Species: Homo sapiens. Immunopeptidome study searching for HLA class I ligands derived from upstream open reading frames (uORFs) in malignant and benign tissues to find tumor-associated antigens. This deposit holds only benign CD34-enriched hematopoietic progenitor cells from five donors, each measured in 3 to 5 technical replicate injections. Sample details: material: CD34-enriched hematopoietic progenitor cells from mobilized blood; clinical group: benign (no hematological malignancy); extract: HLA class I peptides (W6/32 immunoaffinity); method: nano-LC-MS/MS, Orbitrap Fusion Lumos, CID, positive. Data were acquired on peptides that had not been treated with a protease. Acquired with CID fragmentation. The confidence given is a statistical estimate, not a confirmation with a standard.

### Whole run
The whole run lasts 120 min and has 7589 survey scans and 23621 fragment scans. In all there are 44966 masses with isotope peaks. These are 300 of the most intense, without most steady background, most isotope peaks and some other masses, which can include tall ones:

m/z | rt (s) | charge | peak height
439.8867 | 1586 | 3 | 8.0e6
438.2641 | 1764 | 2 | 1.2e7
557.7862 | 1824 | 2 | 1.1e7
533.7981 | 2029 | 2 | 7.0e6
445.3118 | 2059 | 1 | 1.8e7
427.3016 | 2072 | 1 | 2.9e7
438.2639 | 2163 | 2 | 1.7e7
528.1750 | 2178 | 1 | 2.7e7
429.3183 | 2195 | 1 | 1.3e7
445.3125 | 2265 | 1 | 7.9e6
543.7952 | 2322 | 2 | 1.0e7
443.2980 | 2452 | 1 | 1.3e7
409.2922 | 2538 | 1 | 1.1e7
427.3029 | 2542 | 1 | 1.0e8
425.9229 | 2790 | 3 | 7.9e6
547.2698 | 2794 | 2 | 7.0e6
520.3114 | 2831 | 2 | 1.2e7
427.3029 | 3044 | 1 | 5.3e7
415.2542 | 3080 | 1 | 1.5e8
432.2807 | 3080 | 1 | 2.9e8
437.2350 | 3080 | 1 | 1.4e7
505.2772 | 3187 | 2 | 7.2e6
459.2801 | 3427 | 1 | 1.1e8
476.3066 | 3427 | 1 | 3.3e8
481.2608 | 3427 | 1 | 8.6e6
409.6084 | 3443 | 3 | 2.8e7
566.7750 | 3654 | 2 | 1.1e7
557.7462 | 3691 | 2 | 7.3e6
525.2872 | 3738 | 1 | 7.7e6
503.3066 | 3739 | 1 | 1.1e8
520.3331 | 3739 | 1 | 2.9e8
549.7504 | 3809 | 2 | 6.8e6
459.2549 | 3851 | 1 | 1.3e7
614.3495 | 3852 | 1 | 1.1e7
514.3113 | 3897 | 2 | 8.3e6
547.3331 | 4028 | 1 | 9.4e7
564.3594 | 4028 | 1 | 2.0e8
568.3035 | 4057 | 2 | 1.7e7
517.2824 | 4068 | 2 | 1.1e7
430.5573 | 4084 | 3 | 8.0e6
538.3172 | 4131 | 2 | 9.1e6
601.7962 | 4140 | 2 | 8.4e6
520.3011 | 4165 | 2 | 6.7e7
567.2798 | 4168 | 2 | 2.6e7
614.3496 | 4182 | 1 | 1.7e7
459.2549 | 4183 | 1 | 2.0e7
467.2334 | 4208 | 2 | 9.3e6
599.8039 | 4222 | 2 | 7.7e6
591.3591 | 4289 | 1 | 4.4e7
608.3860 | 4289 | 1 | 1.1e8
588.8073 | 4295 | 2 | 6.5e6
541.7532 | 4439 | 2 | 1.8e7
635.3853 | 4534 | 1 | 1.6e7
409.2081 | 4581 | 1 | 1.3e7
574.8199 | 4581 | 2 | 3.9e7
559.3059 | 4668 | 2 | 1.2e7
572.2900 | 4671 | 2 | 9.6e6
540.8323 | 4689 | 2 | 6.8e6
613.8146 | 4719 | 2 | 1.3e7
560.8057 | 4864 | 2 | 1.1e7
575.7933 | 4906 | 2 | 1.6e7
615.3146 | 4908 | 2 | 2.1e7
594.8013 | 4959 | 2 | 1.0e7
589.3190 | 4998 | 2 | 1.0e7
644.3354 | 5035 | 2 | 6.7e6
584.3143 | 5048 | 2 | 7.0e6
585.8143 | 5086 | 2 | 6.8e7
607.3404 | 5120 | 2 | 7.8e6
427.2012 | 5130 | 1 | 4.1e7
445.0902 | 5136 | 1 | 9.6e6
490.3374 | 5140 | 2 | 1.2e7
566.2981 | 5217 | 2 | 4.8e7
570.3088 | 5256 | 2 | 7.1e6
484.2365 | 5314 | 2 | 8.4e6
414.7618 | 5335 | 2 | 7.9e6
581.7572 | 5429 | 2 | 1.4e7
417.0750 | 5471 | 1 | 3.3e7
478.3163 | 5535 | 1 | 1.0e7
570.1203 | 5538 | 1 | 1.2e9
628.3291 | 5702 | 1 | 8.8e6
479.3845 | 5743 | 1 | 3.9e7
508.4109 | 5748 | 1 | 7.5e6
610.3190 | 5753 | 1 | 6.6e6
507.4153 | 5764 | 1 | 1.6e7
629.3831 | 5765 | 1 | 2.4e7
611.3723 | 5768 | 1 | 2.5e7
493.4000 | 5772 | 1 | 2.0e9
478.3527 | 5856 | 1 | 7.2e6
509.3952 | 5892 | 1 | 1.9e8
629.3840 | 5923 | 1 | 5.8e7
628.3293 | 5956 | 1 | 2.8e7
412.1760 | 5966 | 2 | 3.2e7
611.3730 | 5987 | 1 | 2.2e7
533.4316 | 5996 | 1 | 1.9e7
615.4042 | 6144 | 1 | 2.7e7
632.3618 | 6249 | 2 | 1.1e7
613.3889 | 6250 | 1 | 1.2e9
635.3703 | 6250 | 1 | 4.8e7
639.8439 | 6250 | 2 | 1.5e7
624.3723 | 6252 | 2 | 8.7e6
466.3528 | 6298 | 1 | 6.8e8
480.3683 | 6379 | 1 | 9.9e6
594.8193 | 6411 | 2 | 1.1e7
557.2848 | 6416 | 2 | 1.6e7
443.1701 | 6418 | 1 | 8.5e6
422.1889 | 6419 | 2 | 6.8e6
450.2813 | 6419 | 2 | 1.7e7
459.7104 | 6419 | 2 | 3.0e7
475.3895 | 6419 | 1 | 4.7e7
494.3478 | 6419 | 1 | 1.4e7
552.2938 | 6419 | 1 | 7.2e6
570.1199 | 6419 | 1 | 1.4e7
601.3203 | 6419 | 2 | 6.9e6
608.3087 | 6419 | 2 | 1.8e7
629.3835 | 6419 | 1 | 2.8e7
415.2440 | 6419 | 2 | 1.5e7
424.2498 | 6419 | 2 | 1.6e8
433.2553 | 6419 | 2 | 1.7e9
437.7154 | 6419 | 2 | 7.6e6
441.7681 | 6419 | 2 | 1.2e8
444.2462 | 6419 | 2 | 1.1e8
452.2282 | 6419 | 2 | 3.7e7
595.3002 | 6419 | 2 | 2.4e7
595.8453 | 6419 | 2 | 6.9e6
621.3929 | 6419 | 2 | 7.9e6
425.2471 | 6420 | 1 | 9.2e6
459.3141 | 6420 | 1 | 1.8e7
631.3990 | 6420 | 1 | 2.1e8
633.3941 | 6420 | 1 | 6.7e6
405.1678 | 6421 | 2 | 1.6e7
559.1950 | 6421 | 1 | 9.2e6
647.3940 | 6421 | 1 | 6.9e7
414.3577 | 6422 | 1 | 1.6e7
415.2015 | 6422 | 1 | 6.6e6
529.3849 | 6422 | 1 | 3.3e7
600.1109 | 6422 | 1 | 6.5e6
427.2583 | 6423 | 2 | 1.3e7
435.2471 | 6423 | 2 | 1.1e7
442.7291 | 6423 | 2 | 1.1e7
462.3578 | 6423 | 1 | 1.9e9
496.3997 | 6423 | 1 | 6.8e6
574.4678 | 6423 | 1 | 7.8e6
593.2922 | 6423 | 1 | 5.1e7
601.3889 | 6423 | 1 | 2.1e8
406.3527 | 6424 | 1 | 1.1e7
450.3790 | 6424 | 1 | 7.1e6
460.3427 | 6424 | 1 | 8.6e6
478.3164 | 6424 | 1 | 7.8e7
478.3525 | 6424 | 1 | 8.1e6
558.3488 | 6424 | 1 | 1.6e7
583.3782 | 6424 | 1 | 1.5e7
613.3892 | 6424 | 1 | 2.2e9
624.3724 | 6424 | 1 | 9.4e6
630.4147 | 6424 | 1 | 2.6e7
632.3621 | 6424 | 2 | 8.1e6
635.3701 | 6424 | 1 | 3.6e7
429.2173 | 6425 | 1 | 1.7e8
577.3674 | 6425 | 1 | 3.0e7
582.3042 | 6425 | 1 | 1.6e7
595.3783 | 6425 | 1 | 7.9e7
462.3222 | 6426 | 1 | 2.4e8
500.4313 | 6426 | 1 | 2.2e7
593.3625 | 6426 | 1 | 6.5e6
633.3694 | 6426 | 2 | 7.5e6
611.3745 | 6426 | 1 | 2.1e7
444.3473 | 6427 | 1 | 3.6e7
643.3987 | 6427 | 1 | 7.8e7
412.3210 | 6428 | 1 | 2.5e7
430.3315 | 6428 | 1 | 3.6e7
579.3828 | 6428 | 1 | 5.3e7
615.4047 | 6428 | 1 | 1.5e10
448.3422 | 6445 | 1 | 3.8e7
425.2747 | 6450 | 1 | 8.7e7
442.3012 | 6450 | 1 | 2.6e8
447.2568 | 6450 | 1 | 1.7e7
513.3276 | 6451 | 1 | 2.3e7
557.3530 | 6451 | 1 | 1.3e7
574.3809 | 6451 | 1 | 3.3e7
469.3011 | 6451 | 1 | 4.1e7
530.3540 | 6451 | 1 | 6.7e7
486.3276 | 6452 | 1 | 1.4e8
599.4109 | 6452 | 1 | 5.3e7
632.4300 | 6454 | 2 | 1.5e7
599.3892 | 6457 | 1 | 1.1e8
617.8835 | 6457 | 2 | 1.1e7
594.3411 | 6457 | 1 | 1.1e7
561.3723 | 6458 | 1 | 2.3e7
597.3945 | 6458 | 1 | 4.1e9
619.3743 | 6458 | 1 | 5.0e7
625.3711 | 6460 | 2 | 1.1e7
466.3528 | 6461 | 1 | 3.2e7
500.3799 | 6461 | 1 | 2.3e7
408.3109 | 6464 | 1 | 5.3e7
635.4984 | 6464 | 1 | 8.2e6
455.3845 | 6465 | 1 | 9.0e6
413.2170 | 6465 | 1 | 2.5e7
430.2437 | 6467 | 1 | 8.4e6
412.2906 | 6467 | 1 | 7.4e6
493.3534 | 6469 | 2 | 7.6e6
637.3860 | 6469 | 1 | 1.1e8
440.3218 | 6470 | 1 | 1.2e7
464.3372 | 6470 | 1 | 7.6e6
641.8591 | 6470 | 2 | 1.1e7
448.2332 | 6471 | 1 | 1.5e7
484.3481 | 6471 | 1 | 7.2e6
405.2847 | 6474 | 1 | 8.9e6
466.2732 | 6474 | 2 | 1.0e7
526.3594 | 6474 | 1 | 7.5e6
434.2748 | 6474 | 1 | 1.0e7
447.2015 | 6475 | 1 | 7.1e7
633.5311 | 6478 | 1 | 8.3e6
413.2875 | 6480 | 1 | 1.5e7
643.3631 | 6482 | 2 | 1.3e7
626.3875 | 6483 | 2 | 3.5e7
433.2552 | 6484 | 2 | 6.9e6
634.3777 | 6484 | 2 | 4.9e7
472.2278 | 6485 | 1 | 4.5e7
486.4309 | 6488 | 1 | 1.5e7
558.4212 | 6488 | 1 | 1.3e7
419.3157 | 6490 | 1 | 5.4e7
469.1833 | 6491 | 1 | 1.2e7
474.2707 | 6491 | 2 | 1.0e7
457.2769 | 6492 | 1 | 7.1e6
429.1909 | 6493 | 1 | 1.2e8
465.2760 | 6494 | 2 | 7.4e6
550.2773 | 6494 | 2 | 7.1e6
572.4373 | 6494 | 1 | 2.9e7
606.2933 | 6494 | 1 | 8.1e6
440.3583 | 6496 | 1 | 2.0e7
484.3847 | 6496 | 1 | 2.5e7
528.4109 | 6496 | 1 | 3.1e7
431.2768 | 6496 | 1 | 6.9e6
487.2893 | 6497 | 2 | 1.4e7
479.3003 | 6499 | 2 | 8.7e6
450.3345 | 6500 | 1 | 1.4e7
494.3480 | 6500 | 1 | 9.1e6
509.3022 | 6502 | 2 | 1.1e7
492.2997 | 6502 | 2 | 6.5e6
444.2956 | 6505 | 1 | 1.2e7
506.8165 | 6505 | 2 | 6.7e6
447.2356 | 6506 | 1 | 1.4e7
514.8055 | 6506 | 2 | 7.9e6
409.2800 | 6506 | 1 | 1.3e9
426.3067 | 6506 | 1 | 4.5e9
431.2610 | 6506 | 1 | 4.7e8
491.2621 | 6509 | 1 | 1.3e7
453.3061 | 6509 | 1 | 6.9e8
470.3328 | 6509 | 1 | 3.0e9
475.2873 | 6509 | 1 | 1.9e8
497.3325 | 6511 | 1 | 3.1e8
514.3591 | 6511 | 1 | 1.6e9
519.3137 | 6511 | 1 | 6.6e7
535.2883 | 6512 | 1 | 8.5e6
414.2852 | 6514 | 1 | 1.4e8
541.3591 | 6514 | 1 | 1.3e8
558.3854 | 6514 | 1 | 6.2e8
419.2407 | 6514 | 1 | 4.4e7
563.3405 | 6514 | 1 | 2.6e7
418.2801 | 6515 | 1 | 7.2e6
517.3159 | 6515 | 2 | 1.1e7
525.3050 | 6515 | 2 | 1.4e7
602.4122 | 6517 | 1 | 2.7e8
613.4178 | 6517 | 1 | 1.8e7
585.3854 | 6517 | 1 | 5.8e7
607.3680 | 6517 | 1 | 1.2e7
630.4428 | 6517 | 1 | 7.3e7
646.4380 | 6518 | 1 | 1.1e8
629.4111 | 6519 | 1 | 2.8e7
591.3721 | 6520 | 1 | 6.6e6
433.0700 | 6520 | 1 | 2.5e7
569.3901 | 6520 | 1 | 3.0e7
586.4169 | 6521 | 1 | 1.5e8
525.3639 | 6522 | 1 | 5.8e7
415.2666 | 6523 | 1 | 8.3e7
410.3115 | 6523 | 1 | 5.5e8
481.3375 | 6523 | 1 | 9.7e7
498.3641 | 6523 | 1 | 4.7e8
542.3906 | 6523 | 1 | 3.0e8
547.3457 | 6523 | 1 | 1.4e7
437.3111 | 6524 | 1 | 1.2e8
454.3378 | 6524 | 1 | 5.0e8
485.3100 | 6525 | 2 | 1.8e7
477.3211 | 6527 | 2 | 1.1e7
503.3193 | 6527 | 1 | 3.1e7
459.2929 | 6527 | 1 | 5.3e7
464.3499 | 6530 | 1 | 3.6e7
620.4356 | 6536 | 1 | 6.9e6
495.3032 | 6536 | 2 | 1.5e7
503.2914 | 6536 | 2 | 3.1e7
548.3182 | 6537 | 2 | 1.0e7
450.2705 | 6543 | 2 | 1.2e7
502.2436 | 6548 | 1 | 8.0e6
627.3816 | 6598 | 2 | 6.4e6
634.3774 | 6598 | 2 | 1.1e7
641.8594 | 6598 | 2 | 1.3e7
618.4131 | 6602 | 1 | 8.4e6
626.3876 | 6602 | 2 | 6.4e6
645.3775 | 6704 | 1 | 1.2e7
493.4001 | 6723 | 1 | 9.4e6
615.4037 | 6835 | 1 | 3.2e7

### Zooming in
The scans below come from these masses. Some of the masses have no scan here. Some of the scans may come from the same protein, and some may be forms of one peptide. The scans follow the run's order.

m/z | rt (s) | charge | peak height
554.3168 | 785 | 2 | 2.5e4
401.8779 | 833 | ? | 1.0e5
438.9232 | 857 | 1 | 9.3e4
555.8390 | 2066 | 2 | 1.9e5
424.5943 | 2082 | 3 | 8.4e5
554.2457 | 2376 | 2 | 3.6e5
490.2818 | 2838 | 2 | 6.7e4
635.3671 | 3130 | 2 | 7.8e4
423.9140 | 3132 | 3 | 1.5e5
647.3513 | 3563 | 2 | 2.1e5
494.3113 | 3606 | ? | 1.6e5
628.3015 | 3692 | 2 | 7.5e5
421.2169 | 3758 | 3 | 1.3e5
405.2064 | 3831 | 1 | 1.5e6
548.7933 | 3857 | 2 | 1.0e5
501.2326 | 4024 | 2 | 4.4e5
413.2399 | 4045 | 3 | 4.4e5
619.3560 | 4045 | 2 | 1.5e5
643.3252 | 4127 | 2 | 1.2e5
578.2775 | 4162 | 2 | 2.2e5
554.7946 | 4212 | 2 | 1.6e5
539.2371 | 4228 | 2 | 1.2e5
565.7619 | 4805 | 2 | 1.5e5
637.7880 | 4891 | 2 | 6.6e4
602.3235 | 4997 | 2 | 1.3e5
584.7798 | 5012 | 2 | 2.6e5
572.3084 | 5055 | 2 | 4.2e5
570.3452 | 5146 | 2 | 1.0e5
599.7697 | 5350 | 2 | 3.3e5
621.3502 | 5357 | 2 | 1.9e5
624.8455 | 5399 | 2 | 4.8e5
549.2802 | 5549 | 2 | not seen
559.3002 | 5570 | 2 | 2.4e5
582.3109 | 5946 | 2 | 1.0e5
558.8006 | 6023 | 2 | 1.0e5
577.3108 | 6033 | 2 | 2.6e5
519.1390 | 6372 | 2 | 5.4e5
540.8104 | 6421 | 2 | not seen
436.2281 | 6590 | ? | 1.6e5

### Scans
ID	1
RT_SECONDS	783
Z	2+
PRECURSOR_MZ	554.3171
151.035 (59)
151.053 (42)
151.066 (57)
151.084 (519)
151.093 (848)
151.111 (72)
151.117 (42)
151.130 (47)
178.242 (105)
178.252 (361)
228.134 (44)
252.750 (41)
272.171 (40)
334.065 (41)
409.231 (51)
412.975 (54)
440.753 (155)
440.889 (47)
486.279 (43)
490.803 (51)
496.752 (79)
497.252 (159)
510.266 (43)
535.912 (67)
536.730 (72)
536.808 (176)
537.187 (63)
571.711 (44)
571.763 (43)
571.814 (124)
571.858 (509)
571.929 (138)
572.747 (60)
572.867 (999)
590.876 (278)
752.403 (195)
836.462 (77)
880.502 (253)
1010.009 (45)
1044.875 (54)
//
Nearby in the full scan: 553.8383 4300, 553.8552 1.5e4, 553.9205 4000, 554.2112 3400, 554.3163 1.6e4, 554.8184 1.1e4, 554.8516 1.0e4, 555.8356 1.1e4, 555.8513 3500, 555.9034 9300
Sequence: VQKETIHPR, probable
Protein: Pre-mRNA-processing-splicing factor 8 (PRPF8, Q6P2Q9)
Ion assignments: b2 (228.134), y2 (272.171), y3 (409.231), y7 2+ (440.753), y6 (752.403), b7 (836.462), y7 (880.502)

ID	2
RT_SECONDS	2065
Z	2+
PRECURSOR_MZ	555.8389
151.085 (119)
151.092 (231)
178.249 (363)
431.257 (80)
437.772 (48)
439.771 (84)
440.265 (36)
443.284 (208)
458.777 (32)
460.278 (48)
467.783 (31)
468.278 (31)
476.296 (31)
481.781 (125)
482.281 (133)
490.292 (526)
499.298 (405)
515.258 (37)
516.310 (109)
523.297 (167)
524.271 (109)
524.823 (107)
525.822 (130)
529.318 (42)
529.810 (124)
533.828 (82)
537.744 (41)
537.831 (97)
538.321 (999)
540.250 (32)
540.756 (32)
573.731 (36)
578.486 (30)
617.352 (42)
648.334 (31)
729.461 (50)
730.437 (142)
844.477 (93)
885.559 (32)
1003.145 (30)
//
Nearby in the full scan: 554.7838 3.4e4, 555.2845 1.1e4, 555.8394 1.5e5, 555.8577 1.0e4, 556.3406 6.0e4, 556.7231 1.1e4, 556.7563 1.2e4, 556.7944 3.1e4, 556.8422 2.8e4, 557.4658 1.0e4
Sequence: QPRRLLNTL, confident
Protein: Ubiquitin carboxyl-terminal hydrolase 1 (USP1, O94782)
Ion assignments: b7-NH3 2+ (431.257), b7 2+ (439.771), y7 2+ (443.284), y4 (460.278), b8-NH3 2+ (481.781), b8-NH3 2+ isotope (482.281), b8 2+ (490.292), b4 (538.321), y6 (729.461), y7 (885.559)

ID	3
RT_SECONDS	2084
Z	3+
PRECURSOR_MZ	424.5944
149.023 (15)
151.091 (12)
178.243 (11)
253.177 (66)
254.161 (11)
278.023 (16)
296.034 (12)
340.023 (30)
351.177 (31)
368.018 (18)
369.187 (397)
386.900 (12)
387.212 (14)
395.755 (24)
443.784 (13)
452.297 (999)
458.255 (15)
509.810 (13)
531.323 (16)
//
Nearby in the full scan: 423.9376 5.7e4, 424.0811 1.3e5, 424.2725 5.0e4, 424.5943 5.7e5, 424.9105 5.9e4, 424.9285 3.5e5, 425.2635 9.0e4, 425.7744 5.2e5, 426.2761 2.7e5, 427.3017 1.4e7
Sequence: RPDKRFRLAL, possible
Protein: DDB1- and CUL4-associated factor 7 (DCAF7, P61962), if the peptide is right
Ion assignments: b2 (254.161), b3-H2O (351.177), b3 (369.187), y7-NH3 2+ (443.784), y7 2+ (452.297), y8 2+ (509.810)

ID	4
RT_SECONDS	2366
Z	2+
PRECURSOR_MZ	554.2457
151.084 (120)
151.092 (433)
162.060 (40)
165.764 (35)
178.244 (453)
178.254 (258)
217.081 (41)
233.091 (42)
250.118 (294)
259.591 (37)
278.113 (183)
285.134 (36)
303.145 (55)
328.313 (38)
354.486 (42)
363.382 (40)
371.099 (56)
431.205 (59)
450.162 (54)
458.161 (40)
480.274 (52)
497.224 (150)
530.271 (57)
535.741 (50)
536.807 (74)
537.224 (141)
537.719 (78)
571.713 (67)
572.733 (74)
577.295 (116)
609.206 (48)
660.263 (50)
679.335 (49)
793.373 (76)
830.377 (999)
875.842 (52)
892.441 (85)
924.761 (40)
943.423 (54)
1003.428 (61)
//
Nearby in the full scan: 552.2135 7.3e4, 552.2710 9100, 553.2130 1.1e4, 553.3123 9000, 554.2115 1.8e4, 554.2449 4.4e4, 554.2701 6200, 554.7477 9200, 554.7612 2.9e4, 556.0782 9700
Sequence: NYGDQVQHF, confident
Protein: GRB2-related adapter protein (GRAP, Q13588)
Ion assignments: a2 (250.118), b2 (278.113), y2-H2O (285.134), y2 (303.145), y3 (431.205), b4 (450.162), y8 2+ (497.224), y4 (530.271), b6-NH3 (660.263), y7 (830.377)

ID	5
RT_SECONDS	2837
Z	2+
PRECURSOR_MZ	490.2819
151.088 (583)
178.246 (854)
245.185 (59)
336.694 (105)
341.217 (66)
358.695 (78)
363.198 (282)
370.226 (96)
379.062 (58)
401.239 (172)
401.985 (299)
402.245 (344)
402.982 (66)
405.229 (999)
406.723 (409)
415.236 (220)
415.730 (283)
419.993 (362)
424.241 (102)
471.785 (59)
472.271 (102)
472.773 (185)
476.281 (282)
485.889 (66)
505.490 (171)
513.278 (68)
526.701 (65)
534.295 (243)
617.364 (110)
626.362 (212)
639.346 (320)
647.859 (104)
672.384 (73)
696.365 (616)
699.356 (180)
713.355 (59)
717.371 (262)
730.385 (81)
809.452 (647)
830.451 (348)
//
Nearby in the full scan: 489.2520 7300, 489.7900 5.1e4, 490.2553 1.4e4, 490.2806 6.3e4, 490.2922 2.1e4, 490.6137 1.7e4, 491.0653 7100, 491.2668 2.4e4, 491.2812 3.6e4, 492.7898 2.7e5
Sequence: AVIGYLSTR, confident
Protein: Nucleolar protein 9 (NOP9, Q86U38)
Ion assignments: b4 (341.217), y3 (363.198), y7 2+ (405.229), y4 (476.281), b6 (617.364), y5 (639.346), y6 (696.365), y7 (809.452)

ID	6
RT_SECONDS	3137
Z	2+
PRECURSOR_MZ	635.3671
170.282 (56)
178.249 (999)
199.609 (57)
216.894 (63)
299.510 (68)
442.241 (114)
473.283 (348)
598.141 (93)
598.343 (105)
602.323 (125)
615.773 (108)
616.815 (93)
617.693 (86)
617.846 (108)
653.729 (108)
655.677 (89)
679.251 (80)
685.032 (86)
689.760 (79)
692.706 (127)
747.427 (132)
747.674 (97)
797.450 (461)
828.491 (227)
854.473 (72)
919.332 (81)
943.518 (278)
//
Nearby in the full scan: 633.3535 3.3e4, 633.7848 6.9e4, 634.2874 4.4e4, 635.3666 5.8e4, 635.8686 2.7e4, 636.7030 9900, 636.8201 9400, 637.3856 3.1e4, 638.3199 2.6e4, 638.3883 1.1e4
Sequence: AVRDILEGIQR, confident
Protein: Transcriptional protein SWT1 (SWT1, Q5T5J6)
Ion assignments: b4 (442.241), y4 (473.283), y5 (602.323), b7 (797.450), y7 (828.491), b8 (854.473), y8 (943.518)

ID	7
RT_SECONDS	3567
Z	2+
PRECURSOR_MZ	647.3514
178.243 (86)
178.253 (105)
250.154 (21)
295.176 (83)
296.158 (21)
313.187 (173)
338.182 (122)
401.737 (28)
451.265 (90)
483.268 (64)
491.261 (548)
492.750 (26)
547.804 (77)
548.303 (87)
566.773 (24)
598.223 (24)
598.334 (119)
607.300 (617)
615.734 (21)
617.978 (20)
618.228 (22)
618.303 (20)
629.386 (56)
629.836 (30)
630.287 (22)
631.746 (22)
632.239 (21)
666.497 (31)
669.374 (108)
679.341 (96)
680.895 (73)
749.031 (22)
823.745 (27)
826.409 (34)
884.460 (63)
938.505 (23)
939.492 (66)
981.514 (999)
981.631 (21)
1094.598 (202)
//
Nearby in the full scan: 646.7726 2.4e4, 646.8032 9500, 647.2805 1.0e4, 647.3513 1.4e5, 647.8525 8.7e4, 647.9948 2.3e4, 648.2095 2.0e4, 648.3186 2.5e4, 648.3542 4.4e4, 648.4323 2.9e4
Sequence: QALPSQAFIYR, confident
Protein: Constitutive coactivator of peroxisome proliferator-activated receptor gamma (FAM120B, Q96EK7)
Ion assignments: b3-H2O (295.176), b3-NH3 (296.158), b3 (313.187), y2 (338.182), y3 (451.265), y8 2+ (491.261), y9 2+ (547.804), y9 2+ isotope (548.303), y4 (598.334), y5 (669.374), b7-NH3 (679.341), b8-NH3 (826.409), y7 (884.460), b9-H2O (938.505), b9-NH3 (939.492), y8 (981.514), y9 (1094.598)

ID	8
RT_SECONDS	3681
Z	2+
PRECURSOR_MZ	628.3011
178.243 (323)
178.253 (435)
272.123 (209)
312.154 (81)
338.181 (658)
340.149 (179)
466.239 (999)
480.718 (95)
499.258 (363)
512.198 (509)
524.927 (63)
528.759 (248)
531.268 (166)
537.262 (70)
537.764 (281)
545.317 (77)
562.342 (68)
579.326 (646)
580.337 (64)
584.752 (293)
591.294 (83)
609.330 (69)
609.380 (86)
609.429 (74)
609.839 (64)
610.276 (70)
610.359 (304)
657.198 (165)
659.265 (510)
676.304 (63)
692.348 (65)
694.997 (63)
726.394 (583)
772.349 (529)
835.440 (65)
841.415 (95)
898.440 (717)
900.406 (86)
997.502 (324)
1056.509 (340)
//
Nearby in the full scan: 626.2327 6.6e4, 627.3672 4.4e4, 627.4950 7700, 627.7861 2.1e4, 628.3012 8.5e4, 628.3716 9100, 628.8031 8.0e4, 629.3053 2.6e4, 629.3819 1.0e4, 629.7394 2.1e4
Sequence: EEVGDFIQRY, confident
Protein: Chromodomain-helicase-DNA-binding protein 1-like (CHD1L, Q86WJ1)
Ion assignments: int(VGD) (272.123), y2 (338.181), b3-H2O (340.149), y3 (466.239), y8 2+ (499.258), b5-H2O (512.198), b9-H2O 2+ (528.759), b9 2+ (537.764), int(FIQR) (545.317), y4 (579.326), b6-H2O (659.265), y5 (726.394), b7-H2O (772.349), y6 (841.415), y7 (898.440), b8-H2O (900.406), y8 (997.502), b9-H2O (1056.509)

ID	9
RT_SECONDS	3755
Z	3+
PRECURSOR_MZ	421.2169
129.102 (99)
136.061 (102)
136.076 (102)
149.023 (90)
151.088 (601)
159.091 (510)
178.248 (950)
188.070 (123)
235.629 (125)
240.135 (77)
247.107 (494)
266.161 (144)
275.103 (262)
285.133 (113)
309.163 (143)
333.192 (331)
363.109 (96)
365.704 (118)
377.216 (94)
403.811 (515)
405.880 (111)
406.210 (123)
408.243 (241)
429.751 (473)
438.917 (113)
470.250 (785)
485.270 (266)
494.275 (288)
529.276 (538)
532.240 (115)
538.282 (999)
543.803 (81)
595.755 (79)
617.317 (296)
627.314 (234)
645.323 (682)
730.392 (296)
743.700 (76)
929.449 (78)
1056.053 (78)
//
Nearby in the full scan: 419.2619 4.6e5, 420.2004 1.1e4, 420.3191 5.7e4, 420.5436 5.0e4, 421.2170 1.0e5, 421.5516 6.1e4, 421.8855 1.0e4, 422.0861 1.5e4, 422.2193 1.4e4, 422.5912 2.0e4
Sequence: (-17.03)-QYEKLFHKW, confident
Protein: Origin recognition complex subunit 2 (ORC2, Q13416)
Ion assignments: Y immonium (136.076), W immonium (159.091), y3 2+ (235.629), a2 (247.107), int(HK) (266.161), b2 (275.103), int(FH) (285.133), y4 2+ (309.163), y2 (333.192), y5 2+ (365.704), y6 2+ (429.751), y3 (470.250), y7-H2O 2+ (485.270), y7 2+ (494.275), b8 2+ (529.276), b4 (532.240), y4 (617.317), b5-H2O (627.314), b5 (645.323), b7 (929.449)

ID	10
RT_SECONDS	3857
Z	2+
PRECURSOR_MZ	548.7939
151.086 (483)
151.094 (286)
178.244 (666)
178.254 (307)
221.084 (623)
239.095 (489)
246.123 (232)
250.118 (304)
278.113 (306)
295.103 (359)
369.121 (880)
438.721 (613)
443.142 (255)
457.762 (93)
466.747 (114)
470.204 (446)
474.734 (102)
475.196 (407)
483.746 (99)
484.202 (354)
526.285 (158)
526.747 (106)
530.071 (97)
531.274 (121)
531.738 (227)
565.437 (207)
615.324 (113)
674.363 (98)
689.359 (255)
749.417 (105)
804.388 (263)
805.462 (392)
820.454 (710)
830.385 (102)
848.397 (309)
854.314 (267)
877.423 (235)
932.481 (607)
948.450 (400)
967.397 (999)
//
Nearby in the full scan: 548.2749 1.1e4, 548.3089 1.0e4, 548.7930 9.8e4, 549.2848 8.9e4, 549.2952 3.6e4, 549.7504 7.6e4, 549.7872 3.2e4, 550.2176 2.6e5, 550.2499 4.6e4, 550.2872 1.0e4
Sequence: NYAQVLDKF-(-0.98), probable
Protein: Arf-GAP with SH3 domain, ANK repeat and PH domain-containing protein 1 (ASAP1, Q9ULH1)
Ion assignments: a2 (250.118), b2 (278.113), b8 2+ (466.747), b6 (689.359), b7 (804.388), b8 (932.481)

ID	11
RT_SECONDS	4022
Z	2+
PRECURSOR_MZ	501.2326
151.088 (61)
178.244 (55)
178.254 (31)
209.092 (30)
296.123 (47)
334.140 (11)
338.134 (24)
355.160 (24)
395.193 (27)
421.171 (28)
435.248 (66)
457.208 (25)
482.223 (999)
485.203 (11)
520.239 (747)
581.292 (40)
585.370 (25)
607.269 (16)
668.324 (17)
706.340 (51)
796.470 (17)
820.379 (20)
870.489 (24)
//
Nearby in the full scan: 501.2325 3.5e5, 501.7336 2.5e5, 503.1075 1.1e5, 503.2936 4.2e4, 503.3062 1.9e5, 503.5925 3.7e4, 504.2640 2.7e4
Sequence: GEFSVSVNY, confident
Protein: GRB2-related adapter protein (GRAP, Q13588)
Ion assignments: y2 (296.123), b3 (334.140), y3 (395.193), b4 (421.171), y4 (482.223), b5 (520.239), y5 (581.292), b6 (607.269), y6 (668.324), b7 (706.340), b8 (820.379)

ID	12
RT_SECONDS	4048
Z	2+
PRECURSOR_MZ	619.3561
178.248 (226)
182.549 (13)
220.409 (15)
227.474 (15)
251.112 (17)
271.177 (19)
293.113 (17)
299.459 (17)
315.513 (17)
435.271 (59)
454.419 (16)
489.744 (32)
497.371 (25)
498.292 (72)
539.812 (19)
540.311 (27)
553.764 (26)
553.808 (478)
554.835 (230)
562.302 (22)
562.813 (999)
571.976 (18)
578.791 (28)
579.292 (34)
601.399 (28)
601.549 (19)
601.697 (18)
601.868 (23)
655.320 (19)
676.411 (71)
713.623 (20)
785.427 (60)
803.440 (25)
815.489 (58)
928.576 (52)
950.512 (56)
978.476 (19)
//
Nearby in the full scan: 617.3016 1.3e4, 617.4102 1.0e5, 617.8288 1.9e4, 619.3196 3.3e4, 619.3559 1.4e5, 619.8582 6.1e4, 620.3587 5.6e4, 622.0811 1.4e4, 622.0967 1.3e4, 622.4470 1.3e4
Sequence: EYLRQIFRL, confident
Protein: Sphingomyelin phosphodiesterase 4 (SMPD4, Q9NXE4)
Ion assignments: y2-NH3 (271.177), b2 (293.113), y3 (435.271), b8 2+ (553.808), y8 2+ (554.835), b4 (562.302), y5 (676.411), b6-H2O (785.427), b6 (803.440), y6-NH3 (815.489), y7-NH3 (928.576), b7 (950.512)

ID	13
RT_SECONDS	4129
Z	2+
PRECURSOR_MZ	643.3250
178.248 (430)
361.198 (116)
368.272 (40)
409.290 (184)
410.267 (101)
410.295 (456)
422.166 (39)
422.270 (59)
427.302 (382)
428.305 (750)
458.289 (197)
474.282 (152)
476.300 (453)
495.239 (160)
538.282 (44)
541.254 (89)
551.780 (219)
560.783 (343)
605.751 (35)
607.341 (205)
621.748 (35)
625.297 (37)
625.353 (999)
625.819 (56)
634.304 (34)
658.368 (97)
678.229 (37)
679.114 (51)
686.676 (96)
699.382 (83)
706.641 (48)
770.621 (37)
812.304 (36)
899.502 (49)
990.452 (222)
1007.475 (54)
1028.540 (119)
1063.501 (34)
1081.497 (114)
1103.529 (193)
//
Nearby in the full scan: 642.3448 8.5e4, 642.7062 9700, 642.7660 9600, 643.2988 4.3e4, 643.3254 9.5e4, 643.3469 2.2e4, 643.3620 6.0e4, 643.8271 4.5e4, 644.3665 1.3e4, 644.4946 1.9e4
Sequence: QEESLRTYLF, confident
Protein: Eukaryotic translation initiation factor 3 subunit C-like protein (EIF3CL, B5ME19) (or a close relative)
Ion assignments: b8-H2O 2+ (495.239), b9-H2O 2+ (551.780), b9 2+ (560.783), y5 (699.382), y7 (899.502), b8-NH3 (990.452), b8 (1007.475), y8 (1028.540), b9-NH3 (1103.529)

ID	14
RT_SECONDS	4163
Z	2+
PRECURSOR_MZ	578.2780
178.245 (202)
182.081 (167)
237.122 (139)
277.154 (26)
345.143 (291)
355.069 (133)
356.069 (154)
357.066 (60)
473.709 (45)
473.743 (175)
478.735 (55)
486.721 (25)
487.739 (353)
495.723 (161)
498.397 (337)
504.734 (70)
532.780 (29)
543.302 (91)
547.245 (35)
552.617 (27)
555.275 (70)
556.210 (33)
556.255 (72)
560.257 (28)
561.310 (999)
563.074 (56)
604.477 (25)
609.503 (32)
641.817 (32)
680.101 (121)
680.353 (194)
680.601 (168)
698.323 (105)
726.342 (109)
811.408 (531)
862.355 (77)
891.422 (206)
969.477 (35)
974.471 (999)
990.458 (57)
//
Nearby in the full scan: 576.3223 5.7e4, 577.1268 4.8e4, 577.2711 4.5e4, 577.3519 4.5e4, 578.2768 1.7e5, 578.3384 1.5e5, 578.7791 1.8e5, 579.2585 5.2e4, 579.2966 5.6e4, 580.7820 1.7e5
Sequence: GEGGHLFLYY, probable
Protein: Ribosomal oxygenase 1 (RIOX1, Q9H6W3)
Ion assignments: y1 (182.081), y2 (345.143), b9-H2O 2+ (478.735), b9 2+ (487.739), b7 (698.323), b8 (811.408), y8 (969.477), b9 (974.471)

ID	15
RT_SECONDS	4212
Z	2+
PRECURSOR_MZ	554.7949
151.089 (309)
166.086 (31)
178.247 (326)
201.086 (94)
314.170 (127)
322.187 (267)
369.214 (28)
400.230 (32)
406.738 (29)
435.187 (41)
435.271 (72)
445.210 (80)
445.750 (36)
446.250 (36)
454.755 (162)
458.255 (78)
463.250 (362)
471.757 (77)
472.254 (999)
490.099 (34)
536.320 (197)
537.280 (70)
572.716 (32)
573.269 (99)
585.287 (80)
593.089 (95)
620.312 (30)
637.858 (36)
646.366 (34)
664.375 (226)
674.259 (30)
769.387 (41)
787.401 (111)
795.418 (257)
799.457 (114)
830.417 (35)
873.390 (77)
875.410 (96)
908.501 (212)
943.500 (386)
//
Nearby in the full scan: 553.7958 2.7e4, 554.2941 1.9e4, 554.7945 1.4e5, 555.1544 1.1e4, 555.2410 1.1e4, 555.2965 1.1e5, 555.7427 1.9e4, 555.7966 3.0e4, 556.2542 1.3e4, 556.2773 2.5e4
Sequence: AELMQTLRF, confident
Protein: Small ribosomal subunit protein mS33 (MRPS33, Q9Y291)
Ion assignments: y1 (166.086), b2 (201.086), b3 (314.170), y2 (322.187), y3 (435.271), b4 (445.210), y7-H2O 2+ (445.750), y7-H2O 2+ isotope (446.250), y7 2+ (454.755), b8-H2O 2+ (463.250), b8 2+ (472.254), y4 (536.320), b5 (573.269), y5-H2O (646.366), y5 (664.375), b7-H2O (769.387), b7 (787.401), y6 (795.418), y7 (908.501), b8 (943.500)

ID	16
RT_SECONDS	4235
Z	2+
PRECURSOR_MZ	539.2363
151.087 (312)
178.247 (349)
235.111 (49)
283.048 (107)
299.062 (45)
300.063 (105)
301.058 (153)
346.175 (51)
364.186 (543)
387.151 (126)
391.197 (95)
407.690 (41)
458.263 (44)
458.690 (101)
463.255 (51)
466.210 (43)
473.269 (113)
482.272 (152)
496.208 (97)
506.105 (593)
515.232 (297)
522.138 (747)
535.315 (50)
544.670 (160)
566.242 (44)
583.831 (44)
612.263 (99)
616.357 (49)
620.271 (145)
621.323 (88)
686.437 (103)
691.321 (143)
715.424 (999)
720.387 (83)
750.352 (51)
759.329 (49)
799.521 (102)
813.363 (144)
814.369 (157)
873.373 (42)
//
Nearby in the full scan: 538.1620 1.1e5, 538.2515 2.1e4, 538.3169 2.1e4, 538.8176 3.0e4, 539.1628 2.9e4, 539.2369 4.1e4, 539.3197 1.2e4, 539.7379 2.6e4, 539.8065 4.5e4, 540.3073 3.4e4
Sequence: QEEPGAFNW, probable
Protein: Phenylethanolamine N-methyltransferase (PNMT, P11086)
Ion assignments: b3 (387.151), y3 (466.210), b6 (612.263), y6 (691.321), b7 (759.329), b8 (873.373)
Further peaks fit a co-eluting peptide: RFVNVVPTF [z=2] - y3 (364.186), y4 (463.255), b5 (616.357), b6 (715.424)

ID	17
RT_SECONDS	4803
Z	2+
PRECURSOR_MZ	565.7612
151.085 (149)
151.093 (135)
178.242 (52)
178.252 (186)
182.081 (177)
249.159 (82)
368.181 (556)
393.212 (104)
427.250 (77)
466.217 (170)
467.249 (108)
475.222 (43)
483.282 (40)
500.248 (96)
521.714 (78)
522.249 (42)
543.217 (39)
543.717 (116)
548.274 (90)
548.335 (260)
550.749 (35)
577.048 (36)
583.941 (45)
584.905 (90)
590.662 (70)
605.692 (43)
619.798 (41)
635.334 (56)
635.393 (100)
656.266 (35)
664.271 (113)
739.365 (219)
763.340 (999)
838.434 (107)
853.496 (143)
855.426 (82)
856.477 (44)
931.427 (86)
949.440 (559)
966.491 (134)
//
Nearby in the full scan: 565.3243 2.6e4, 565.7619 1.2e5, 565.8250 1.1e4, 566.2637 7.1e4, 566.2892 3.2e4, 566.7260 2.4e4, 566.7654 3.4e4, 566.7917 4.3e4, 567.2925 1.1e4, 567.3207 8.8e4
Sequence: WENSFVSVY, probable
Protein: Pre-mRNA-processing-splicing factor 8 (PRPF8, Q6P2Q9)
Ion assignments: y1 (182.081), y3 (368.181), y4 (467.249), b5 (664.271), b6 (763.340), b8-H2O (931.427), b8 (949.440)
Further peaks fit a co-eluting peptide: IYPTTYVQF [z=2] - y3 (393.212), b6 (739.365), b7 (838.434), y7 (855.426), b8 (966.491)

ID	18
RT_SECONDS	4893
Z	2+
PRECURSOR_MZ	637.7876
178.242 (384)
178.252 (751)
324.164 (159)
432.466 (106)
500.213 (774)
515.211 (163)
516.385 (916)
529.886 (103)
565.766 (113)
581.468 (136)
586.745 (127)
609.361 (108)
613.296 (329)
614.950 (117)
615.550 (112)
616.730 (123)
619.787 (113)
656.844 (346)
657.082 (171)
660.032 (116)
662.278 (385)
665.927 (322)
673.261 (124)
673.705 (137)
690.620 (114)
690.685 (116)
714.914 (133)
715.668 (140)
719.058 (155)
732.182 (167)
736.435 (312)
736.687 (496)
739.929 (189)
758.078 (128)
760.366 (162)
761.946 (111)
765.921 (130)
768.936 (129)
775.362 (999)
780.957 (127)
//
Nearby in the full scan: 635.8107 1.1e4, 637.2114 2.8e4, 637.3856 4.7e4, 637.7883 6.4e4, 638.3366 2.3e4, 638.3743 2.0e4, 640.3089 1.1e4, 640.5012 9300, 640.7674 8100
Sequence: EEAGQFIYNGF, probable
Protein: Protein TESPA1 (TESPA1, A2RU30)
Ion assignments: y4 (500.213), b5 (515.211), y5 (613.296), b6 (662.278), y6 (760.366), b7 (775.362)

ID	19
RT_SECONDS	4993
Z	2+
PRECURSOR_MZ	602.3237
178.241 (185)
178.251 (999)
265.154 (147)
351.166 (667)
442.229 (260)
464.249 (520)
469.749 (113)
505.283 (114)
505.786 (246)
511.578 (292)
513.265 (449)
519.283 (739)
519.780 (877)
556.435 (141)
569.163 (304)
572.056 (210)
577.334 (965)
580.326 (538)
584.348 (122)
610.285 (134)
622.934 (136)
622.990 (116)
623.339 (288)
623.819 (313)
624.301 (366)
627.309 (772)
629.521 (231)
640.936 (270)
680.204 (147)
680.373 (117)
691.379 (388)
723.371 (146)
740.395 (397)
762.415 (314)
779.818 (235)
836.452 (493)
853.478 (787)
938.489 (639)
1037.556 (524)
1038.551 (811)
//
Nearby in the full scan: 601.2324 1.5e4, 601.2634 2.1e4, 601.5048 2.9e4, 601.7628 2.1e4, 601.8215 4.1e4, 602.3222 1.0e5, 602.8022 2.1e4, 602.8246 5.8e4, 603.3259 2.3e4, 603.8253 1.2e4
Sequence: AEIQANLIGQF, confident
Protein: T-complex protein 11-like protein 2 (TCP11L2, Q8N4U5)
Ion assignments: y3 (351.166), b4 (442.229), y4 (464.249), b5 (513.265), y5 (577.334), b6-NH3 (610.285), b6 (627.309), y6 (691.379), b7-NH3 (723.371), b7 (740.395), y7 (762.415), b8-NH3 (836.452), b8 (853.478), b10 (1038.551)

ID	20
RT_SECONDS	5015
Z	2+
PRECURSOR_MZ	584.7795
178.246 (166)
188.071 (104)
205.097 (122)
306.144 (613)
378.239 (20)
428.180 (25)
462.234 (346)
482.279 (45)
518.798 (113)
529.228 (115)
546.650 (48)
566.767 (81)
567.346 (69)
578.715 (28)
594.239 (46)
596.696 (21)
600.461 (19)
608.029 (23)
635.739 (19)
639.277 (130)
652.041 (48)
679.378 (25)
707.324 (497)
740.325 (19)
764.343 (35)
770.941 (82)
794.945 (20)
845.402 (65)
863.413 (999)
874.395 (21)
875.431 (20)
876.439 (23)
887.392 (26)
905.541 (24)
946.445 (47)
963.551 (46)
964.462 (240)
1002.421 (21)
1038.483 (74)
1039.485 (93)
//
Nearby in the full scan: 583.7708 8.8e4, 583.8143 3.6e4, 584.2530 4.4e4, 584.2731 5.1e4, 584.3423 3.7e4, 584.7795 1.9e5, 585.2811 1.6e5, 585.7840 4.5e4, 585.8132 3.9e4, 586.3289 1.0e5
Sequence: IYSDDLGVTW, confident
Protein: Sialidase-3 (NEU3, Q9UQ49)
Ion assignments: y1 (205.097), y2 (306.144), y4 (462.234), b5 (594.239), b6 (707.324), b7 (764.343), b8-H2O (845.402), b8 (863.413), y8-H2O (874.395), b9-H2O (946.445), b9 (964.462)

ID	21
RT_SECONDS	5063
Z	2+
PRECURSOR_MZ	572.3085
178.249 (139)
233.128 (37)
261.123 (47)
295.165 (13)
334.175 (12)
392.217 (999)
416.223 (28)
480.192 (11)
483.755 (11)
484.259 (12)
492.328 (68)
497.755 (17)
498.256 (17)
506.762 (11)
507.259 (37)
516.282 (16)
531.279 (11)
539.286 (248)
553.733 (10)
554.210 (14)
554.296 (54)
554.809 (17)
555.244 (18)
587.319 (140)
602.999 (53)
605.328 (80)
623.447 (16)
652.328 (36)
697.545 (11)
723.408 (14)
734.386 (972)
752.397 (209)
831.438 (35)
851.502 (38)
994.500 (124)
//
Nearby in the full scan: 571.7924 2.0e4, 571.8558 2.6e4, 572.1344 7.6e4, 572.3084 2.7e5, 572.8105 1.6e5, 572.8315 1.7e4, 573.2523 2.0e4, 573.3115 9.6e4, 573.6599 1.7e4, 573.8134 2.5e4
Sequence: EYKIAFPYL, confident
Protein: Pre-mRNA-processing-splicing factor 8 (PRPF8, Q6P2Q9)
Ion assignments: int(PY-CO) (233.128), int(PY) (261.123), y2 (295.165), y3 (392.217), b7-H2O 2+ (416.223), b8-H2O 2+ (497.755), b8-H2O 2+ isotope (498.256), b8 2+ (506.762), b4-H2O (516.282), y4 (539.286), b5-H2O (587.319), b5 (605.328), y6 (723.408), b6-H2O (734.386), b6 (752.397), b7-H2O (831.438), y7 (851.502), b8-H2O (994.500)

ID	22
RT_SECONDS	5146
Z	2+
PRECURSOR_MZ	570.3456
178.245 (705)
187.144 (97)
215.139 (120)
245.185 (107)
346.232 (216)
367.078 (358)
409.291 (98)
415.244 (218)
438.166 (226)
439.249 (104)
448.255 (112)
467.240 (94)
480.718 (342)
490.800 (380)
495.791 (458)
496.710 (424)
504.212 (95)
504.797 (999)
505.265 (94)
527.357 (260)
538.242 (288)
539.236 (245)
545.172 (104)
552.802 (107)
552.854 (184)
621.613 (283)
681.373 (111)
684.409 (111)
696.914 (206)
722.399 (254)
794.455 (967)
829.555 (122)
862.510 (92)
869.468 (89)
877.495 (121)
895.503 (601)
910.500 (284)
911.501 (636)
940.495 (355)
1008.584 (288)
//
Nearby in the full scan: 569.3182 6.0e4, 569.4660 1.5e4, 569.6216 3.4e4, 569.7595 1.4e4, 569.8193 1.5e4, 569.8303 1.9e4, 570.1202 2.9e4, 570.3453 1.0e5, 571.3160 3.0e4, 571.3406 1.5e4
Sequence: FYRTLITLL, confident
Protein: Protein CIP2A (CIP2A, Q8TCG1)
Ion assignments: y2 (245.185), y3 (346.232), a3 (439.249), b7 2+ (448.255), b3 (467.240), b8-H2O 2+ (495.791), b8 2+ (504.797), b5 (681.373), b6 (794.455), y7 (829.555), b7-H2O (877.495), b7 (895.503), b8 (1008.584)

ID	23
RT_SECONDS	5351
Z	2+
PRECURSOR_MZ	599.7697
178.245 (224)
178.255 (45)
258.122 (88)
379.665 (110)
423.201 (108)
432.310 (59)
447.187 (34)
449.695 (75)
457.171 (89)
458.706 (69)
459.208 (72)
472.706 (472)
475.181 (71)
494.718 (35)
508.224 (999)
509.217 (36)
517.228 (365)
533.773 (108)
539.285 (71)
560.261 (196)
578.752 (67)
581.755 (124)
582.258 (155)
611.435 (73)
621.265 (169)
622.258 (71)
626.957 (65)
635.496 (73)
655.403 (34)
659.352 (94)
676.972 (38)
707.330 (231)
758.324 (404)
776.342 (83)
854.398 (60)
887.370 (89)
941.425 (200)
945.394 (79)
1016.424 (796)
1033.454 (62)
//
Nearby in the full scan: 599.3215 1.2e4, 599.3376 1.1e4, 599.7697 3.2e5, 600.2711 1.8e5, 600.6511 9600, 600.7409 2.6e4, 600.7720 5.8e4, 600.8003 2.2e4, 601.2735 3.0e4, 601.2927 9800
Sequence: QESFFHWAF, confident
Protein: Xaa-Pro dipeptidase (PEPD, P12955)
Ion assignments: int(WA) (258.122), b6-H2O 2+ (379.665), y3 (423.201), b7-H2O 2+ (472.706), b4-NH3 (475.181), b8-H2O 2+ (508.224), b8 2+ (517.228), y4 (560.261), b5-H2O (621.265), b5-NH3 (622.258), y5 (707.330), b6-H2O (758.324), b6 (776.342), y6 (854.398), y7 (941.425), b7-NH3 (945.394), b8-NH3 (1016.424), b8 (1033.454)

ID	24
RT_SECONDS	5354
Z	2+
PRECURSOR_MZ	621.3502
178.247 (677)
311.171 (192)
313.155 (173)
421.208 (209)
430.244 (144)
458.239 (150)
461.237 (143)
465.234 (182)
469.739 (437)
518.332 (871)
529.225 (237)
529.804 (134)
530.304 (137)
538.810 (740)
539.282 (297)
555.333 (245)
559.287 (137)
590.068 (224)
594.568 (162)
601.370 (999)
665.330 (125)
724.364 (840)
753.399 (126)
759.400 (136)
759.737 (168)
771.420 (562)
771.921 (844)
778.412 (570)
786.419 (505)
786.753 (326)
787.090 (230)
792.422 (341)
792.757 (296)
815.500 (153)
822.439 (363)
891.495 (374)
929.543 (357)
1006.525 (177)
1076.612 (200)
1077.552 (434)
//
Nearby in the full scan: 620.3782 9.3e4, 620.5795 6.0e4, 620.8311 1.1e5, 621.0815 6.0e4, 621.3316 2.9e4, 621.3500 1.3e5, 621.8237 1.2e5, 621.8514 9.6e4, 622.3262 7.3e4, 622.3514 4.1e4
Sequence: KYLLTPVNFF, probable
Protein: 5' exonuclease Apollo (DCLRE1B, Q9H816)
Ion assignments: int(PVN) (311.171), y2 (313.155), int(PVNF) (458.239), b4 (518.332), b9-H2O 2+ (529.804), b9-H2O 2+ isotope (530.304), b9 2+ (538.810), b5-H2O (601.370), y6 (724.364), b7 (815.500), b8 (929.543), b9 (1076.612)

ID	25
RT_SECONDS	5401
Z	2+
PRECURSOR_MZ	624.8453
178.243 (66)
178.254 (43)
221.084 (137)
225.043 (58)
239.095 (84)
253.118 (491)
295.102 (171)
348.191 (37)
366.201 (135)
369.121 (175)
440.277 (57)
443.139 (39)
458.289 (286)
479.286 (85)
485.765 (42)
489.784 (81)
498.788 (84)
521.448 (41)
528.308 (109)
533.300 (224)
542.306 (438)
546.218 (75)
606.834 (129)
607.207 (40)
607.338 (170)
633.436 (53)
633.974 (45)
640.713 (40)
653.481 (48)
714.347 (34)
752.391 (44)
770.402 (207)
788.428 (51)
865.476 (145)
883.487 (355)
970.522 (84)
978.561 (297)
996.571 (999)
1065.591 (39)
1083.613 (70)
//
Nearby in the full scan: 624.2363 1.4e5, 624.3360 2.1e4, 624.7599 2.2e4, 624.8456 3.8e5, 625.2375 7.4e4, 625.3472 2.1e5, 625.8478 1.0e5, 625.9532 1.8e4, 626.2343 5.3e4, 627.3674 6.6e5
Sequence: EEIREILLSF, probable
Protein: T-complex protein 11-like protein 2 (TCP11L2, Q8N4U5)
Ion assignments: y2 (253.118), y3-H2O (348.191), y3 (366.201), y4 (479.286), b8-H2O 2+ (489.784), b8 2+ (498.788), b9-H2O 2+ (533.300), b9 2+ (542.306), b6-H2O (752.391), b6 (770.402), b7-H2O (865.476), b7 (883.487), b8-H2O (978.561), b8 (996.571), b9-H2O (1065.591)

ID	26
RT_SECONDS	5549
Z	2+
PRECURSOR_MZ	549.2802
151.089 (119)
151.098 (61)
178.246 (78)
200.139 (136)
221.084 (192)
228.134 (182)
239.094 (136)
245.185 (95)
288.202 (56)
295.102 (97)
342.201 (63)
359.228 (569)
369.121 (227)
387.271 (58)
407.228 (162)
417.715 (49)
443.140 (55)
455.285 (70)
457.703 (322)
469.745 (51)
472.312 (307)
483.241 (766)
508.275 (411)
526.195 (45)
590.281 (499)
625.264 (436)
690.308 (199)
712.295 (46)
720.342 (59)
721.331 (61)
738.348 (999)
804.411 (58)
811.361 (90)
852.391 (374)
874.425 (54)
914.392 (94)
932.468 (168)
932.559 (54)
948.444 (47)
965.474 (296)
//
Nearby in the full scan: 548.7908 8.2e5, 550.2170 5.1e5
Sequence: LEFAETLQF, confident
Protein: Transcriptional activator Myb (MYB, P10242)
Ion assignments: y3 (407.228), y4 (508.275), b5 (590.281), b7 (804.411), b8 (932.468)
Further peaks fit a co-eluting peptide: TYNM(+15.99)VLNLL [z=2] - y2 (245.185), y3 (359.228), y4 (472.312), b4 (526.195), b5 (625.264), b6 (738.348), b7 (852.391), b8 (965.474)

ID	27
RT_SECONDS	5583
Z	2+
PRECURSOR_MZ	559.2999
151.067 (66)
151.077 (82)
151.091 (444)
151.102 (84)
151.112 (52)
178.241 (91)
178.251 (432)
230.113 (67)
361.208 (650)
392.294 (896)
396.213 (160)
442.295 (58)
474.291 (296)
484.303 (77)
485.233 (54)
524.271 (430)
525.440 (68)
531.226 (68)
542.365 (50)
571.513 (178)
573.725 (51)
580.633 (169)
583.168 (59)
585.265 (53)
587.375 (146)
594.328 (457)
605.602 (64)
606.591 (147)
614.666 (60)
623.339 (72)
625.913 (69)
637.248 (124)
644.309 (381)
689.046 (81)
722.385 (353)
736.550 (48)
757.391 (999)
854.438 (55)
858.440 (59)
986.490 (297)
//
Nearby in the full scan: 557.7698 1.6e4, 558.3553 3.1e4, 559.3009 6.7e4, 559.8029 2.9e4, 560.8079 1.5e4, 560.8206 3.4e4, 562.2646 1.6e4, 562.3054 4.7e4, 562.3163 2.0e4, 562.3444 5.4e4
Sequence: FYGYIITQI, confident
Protein: Sialin (SLC17A5, Q9NRA2)
Ion assignments: y3 (361.208), y4 (474.291), b4 (531.226), y5 (587.375), b5 (644.309), b6 (757.391), b7 (858.440), b8 (986.490)
Further peaks fit a co-eluting peptide: FYALVQYTL [z=2] - y3 (396.213), y4 (524.271), b5 (594.328), y5 (623.339), b6 (722.385)

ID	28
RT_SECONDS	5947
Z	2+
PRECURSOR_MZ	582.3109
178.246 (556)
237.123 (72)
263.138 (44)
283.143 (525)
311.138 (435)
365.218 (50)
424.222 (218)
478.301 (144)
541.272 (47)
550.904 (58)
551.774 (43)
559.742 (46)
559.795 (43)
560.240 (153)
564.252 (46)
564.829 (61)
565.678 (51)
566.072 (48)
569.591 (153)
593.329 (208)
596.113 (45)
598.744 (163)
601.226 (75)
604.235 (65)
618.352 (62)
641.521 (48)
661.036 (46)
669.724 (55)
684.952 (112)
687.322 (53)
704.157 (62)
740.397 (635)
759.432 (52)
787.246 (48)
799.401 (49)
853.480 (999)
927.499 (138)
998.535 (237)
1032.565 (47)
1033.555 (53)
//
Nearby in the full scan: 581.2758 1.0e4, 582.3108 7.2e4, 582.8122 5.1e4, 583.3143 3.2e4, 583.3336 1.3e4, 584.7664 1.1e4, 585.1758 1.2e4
Sequence: FYLFDLKAF, confident
Protein: Pre-mRNA-processing-splicing factor 8 (PRPF8, Q6P2Q9)
Ion assignments: y2 (237.123), a2 (283.143), b2 (311.138), y3 (365.218), b3 (424.222), y4 (478.301), y5 (593.329), y6 (740.397), b6 (799.401), y7 (853.480), b7 (927.499), b8 (998.535)

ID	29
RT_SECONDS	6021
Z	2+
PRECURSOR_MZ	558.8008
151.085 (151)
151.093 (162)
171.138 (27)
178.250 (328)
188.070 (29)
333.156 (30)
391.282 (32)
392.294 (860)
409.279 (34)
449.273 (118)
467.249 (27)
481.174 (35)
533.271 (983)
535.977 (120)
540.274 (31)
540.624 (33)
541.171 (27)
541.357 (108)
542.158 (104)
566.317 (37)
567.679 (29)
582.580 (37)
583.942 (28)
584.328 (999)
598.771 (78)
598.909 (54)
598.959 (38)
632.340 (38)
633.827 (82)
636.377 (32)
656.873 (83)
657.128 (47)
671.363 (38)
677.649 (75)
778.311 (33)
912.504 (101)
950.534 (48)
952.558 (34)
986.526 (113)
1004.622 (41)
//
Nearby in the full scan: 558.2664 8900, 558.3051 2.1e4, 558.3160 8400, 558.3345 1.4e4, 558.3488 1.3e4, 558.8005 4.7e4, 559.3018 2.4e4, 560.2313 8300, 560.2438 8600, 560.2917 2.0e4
Sequence: EELLVSLQW, confident
Protein: Golgin-45 (BLZF1, Q9H2G9)
Ion assignments: y2 (333.156), b4-H2O (467.249), y4 (533.271), b5-H2O (566.317), b5 (584.328), y5 (632.340), b6 (671.363), b8 (912.504)

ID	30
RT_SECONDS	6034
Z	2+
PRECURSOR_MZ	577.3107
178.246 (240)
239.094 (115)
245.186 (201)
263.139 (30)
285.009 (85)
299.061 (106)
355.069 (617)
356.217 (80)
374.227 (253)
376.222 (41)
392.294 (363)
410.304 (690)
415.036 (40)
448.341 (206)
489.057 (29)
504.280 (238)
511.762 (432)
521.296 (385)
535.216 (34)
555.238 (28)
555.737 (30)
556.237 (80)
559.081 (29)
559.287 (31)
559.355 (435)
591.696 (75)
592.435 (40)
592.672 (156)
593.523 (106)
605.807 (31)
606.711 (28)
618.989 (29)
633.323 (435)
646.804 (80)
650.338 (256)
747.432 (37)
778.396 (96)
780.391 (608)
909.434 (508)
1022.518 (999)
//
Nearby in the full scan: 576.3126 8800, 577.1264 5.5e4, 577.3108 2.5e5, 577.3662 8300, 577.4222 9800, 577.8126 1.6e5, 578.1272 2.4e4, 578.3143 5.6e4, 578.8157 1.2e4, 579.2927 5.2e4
Sequence: VYLQEFELL, confident
Protein: WASH complex subunit 4 (WASHC4, Q2M389)
Ion assignments: y2 (245.186), b2 (263.139), y3-H2O (356.217), y3 (374.227), b3 (376.222), b4 (504.280), y4 (521.296), b5 (633.323), y5 (650.338), y6 (778.396), b6 (780.391), b7 (909.434), b8 (1022.518)

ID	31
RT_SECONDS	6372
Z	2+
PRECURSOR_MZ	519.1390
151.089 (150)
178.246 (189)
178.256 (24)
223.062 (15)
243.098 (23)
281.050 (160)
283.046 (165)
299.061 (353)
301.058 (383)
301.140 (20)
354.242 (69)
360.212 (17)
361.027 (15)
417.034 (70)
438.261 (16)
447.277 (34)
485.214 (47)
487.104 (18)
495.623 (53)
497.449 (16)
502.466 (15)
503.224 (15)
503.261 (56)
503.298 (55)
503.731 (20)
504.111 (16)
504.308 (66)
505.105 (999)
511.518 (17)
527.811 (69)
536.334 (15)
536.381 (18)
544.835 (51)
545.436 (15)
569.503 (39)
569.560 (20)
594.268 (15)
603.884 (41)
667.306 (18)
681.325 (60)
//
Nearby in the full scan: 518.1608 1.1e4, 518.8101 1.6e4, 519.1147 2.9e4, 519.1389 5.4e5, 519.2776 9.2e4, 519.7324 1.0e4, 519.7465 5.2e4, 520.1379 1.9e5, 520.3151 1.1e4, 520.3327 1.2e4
Sequence: unidentified

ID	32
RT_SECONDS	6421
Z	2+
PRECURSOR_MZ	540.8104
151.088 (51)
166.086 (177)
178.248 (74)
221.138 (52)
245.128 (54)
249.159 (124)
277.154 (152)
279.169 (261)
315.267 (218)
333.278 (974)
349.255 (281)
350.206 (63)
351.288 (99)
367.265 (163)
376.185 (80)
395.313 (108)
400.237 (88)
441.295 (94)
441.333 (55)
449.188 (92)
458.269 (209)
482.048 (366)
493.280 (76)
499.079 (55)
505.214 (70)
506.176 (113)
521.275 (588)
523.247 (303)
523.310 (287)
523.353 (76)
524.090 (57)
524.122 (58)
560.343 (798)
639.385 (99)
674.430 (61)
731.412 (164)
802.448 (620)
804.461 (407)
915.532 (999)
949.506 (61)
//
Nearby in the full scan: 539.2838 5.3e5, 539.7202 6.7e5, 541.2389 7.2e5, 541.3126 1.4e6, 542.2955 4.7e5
Sequence: LYPFPLALF, confident
Protein: Transmembrane protein 41B (TMEM41B, Q5BJD5)
Ion assignments: y1 (166.086), int(PF) (245.128), a2 (249.159), b2 (277.154), y2 (279.169), y3 (350.206), a4 (493.280), b4 (521.275), y5 (560.343), int(PFPLAL) (639.385), b6 (731.412), b7 (802.448), y7 (804.461), b8 (915.532)

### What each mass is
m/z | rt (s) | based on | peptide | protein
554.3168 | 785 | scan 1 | VQKETIHPR | PRPF8
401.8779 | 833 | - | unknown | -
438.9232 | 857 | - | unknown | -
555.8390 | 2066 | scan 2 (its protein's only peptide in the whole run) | QPRRLLNTL | USP1 (rests on one peptide)
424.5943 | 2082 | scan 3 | RPDKRFRLAL (uncertain) | DCAF7, if the peptide is right
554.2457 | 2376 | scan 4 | NYGDQVQHF | GRAP
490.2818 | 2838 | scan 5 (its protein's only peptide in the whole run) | AVIGYLSTR | NOP9 (rests on one peptide)
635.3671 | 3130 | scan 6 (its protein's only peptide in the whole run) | AVRDILEGIQR | SWT1 (rests on one peptide)
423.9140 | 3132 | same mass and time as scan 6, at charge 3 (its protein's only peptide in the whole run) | AVRDILEGIQR | SWT1 (rests on one peptide)
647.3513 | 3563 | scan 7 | QALPSQAFIYR | FAM120B
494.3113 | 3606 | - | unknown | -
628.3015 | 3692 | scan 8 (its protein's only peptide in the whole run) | EEVGDFIQRY | CHD1L (rests on one peptide)
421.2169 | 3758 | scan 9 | (-17.03)-QYEKLFHKW | ORC2
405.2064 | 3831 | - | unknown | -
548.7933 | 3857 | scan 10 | NYAQVLDKF-(-0.98) | ASAP1
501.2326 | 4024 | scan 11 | GEFSVSVNY | GRAP
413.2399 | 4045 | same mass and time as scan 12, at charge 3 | EYLRQIFRL | SMPD4
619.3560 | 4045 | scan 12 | EYLRQIFRL | SMPD4
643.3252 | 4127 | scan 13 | QEESLRTYLF | EIF3CL (or a close relative)
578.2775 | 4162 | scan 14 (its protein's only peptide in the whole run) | GEGGHLFLYY | RIOX1 (rests on one peptide)
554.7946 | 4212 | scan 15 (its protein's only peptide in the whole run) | AELMQTLRF | MRPS33 (rests on one peptide)
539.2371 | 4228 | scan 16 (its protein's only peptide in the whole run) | QEEPGAFNW | PNMT (rests on one peptide)
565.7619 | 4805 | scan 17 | WENSFVSVY | PRPF8
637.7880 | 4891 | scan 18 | EEAGQFIYNGF | TESPA1
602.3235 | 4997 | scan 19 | AEIQANLIGQF | TCP11L2
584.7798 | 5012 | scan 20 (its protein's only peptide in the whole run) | IYSDDLGVTW | NEU3 (rests on one peptide)
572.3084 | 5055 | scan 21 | EYKIAFPYL | PRPF8
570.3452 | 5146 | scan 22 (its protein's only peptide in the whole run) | FYRTLITLL | CIP2A (rests on one peptide)
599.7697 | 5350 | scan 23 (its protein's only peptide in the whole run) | QESFFHWAF | PEPD (rests on one peptide)
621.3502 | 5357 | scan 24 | KYLLTPVNFF | DCLRE1B
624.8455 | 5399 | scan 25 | EEIREILLSF | TCP11L2
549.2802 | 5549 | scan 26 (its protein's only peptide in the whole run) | LEFAETLQF | MYB (rests on one peptide)
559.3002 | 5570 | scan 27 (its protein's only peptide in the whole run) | FYGYIITQI | SLC17A5 (rests on one peptide)
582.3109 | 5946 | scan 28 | FYLFDLKAF | PRPF8
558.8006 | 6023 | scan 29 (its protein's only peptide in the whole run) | EELLVSLQW | BLZF1 (rests on one peptide)
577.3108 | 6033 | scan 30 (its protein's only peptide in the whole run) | VYLQEFELL | WASHC4 (rests on one peptide)
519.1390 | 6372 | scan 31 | unknown | -
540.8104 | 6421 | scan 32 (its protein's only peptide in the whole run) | LYPFPLALF | TMEM41B (rests on one peptide)
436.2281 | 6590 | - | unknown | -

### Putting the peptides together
- Scans 1, 17, 21 and 28: 4 peptides of Pre-mRNA-processing-splicing factor 8 (PRPF8, Q6P2Q9). These scans cover residues 255-263, 311-319, 1170-1178 and 1609-1617 of its 2335 residues.
- Scans 4 and 11: 2 peptides of GRB2-related adapter protein (GRAP, Q13588). These scans cover residues 93-108 of its 217 residues.
- Scans 19 and 25: 2 peptides of T-complex protein 11-like protein 2 (TCP11L2, Q8N4U5). These scans cover residues 134-143 and 414-424 of its 519 residues.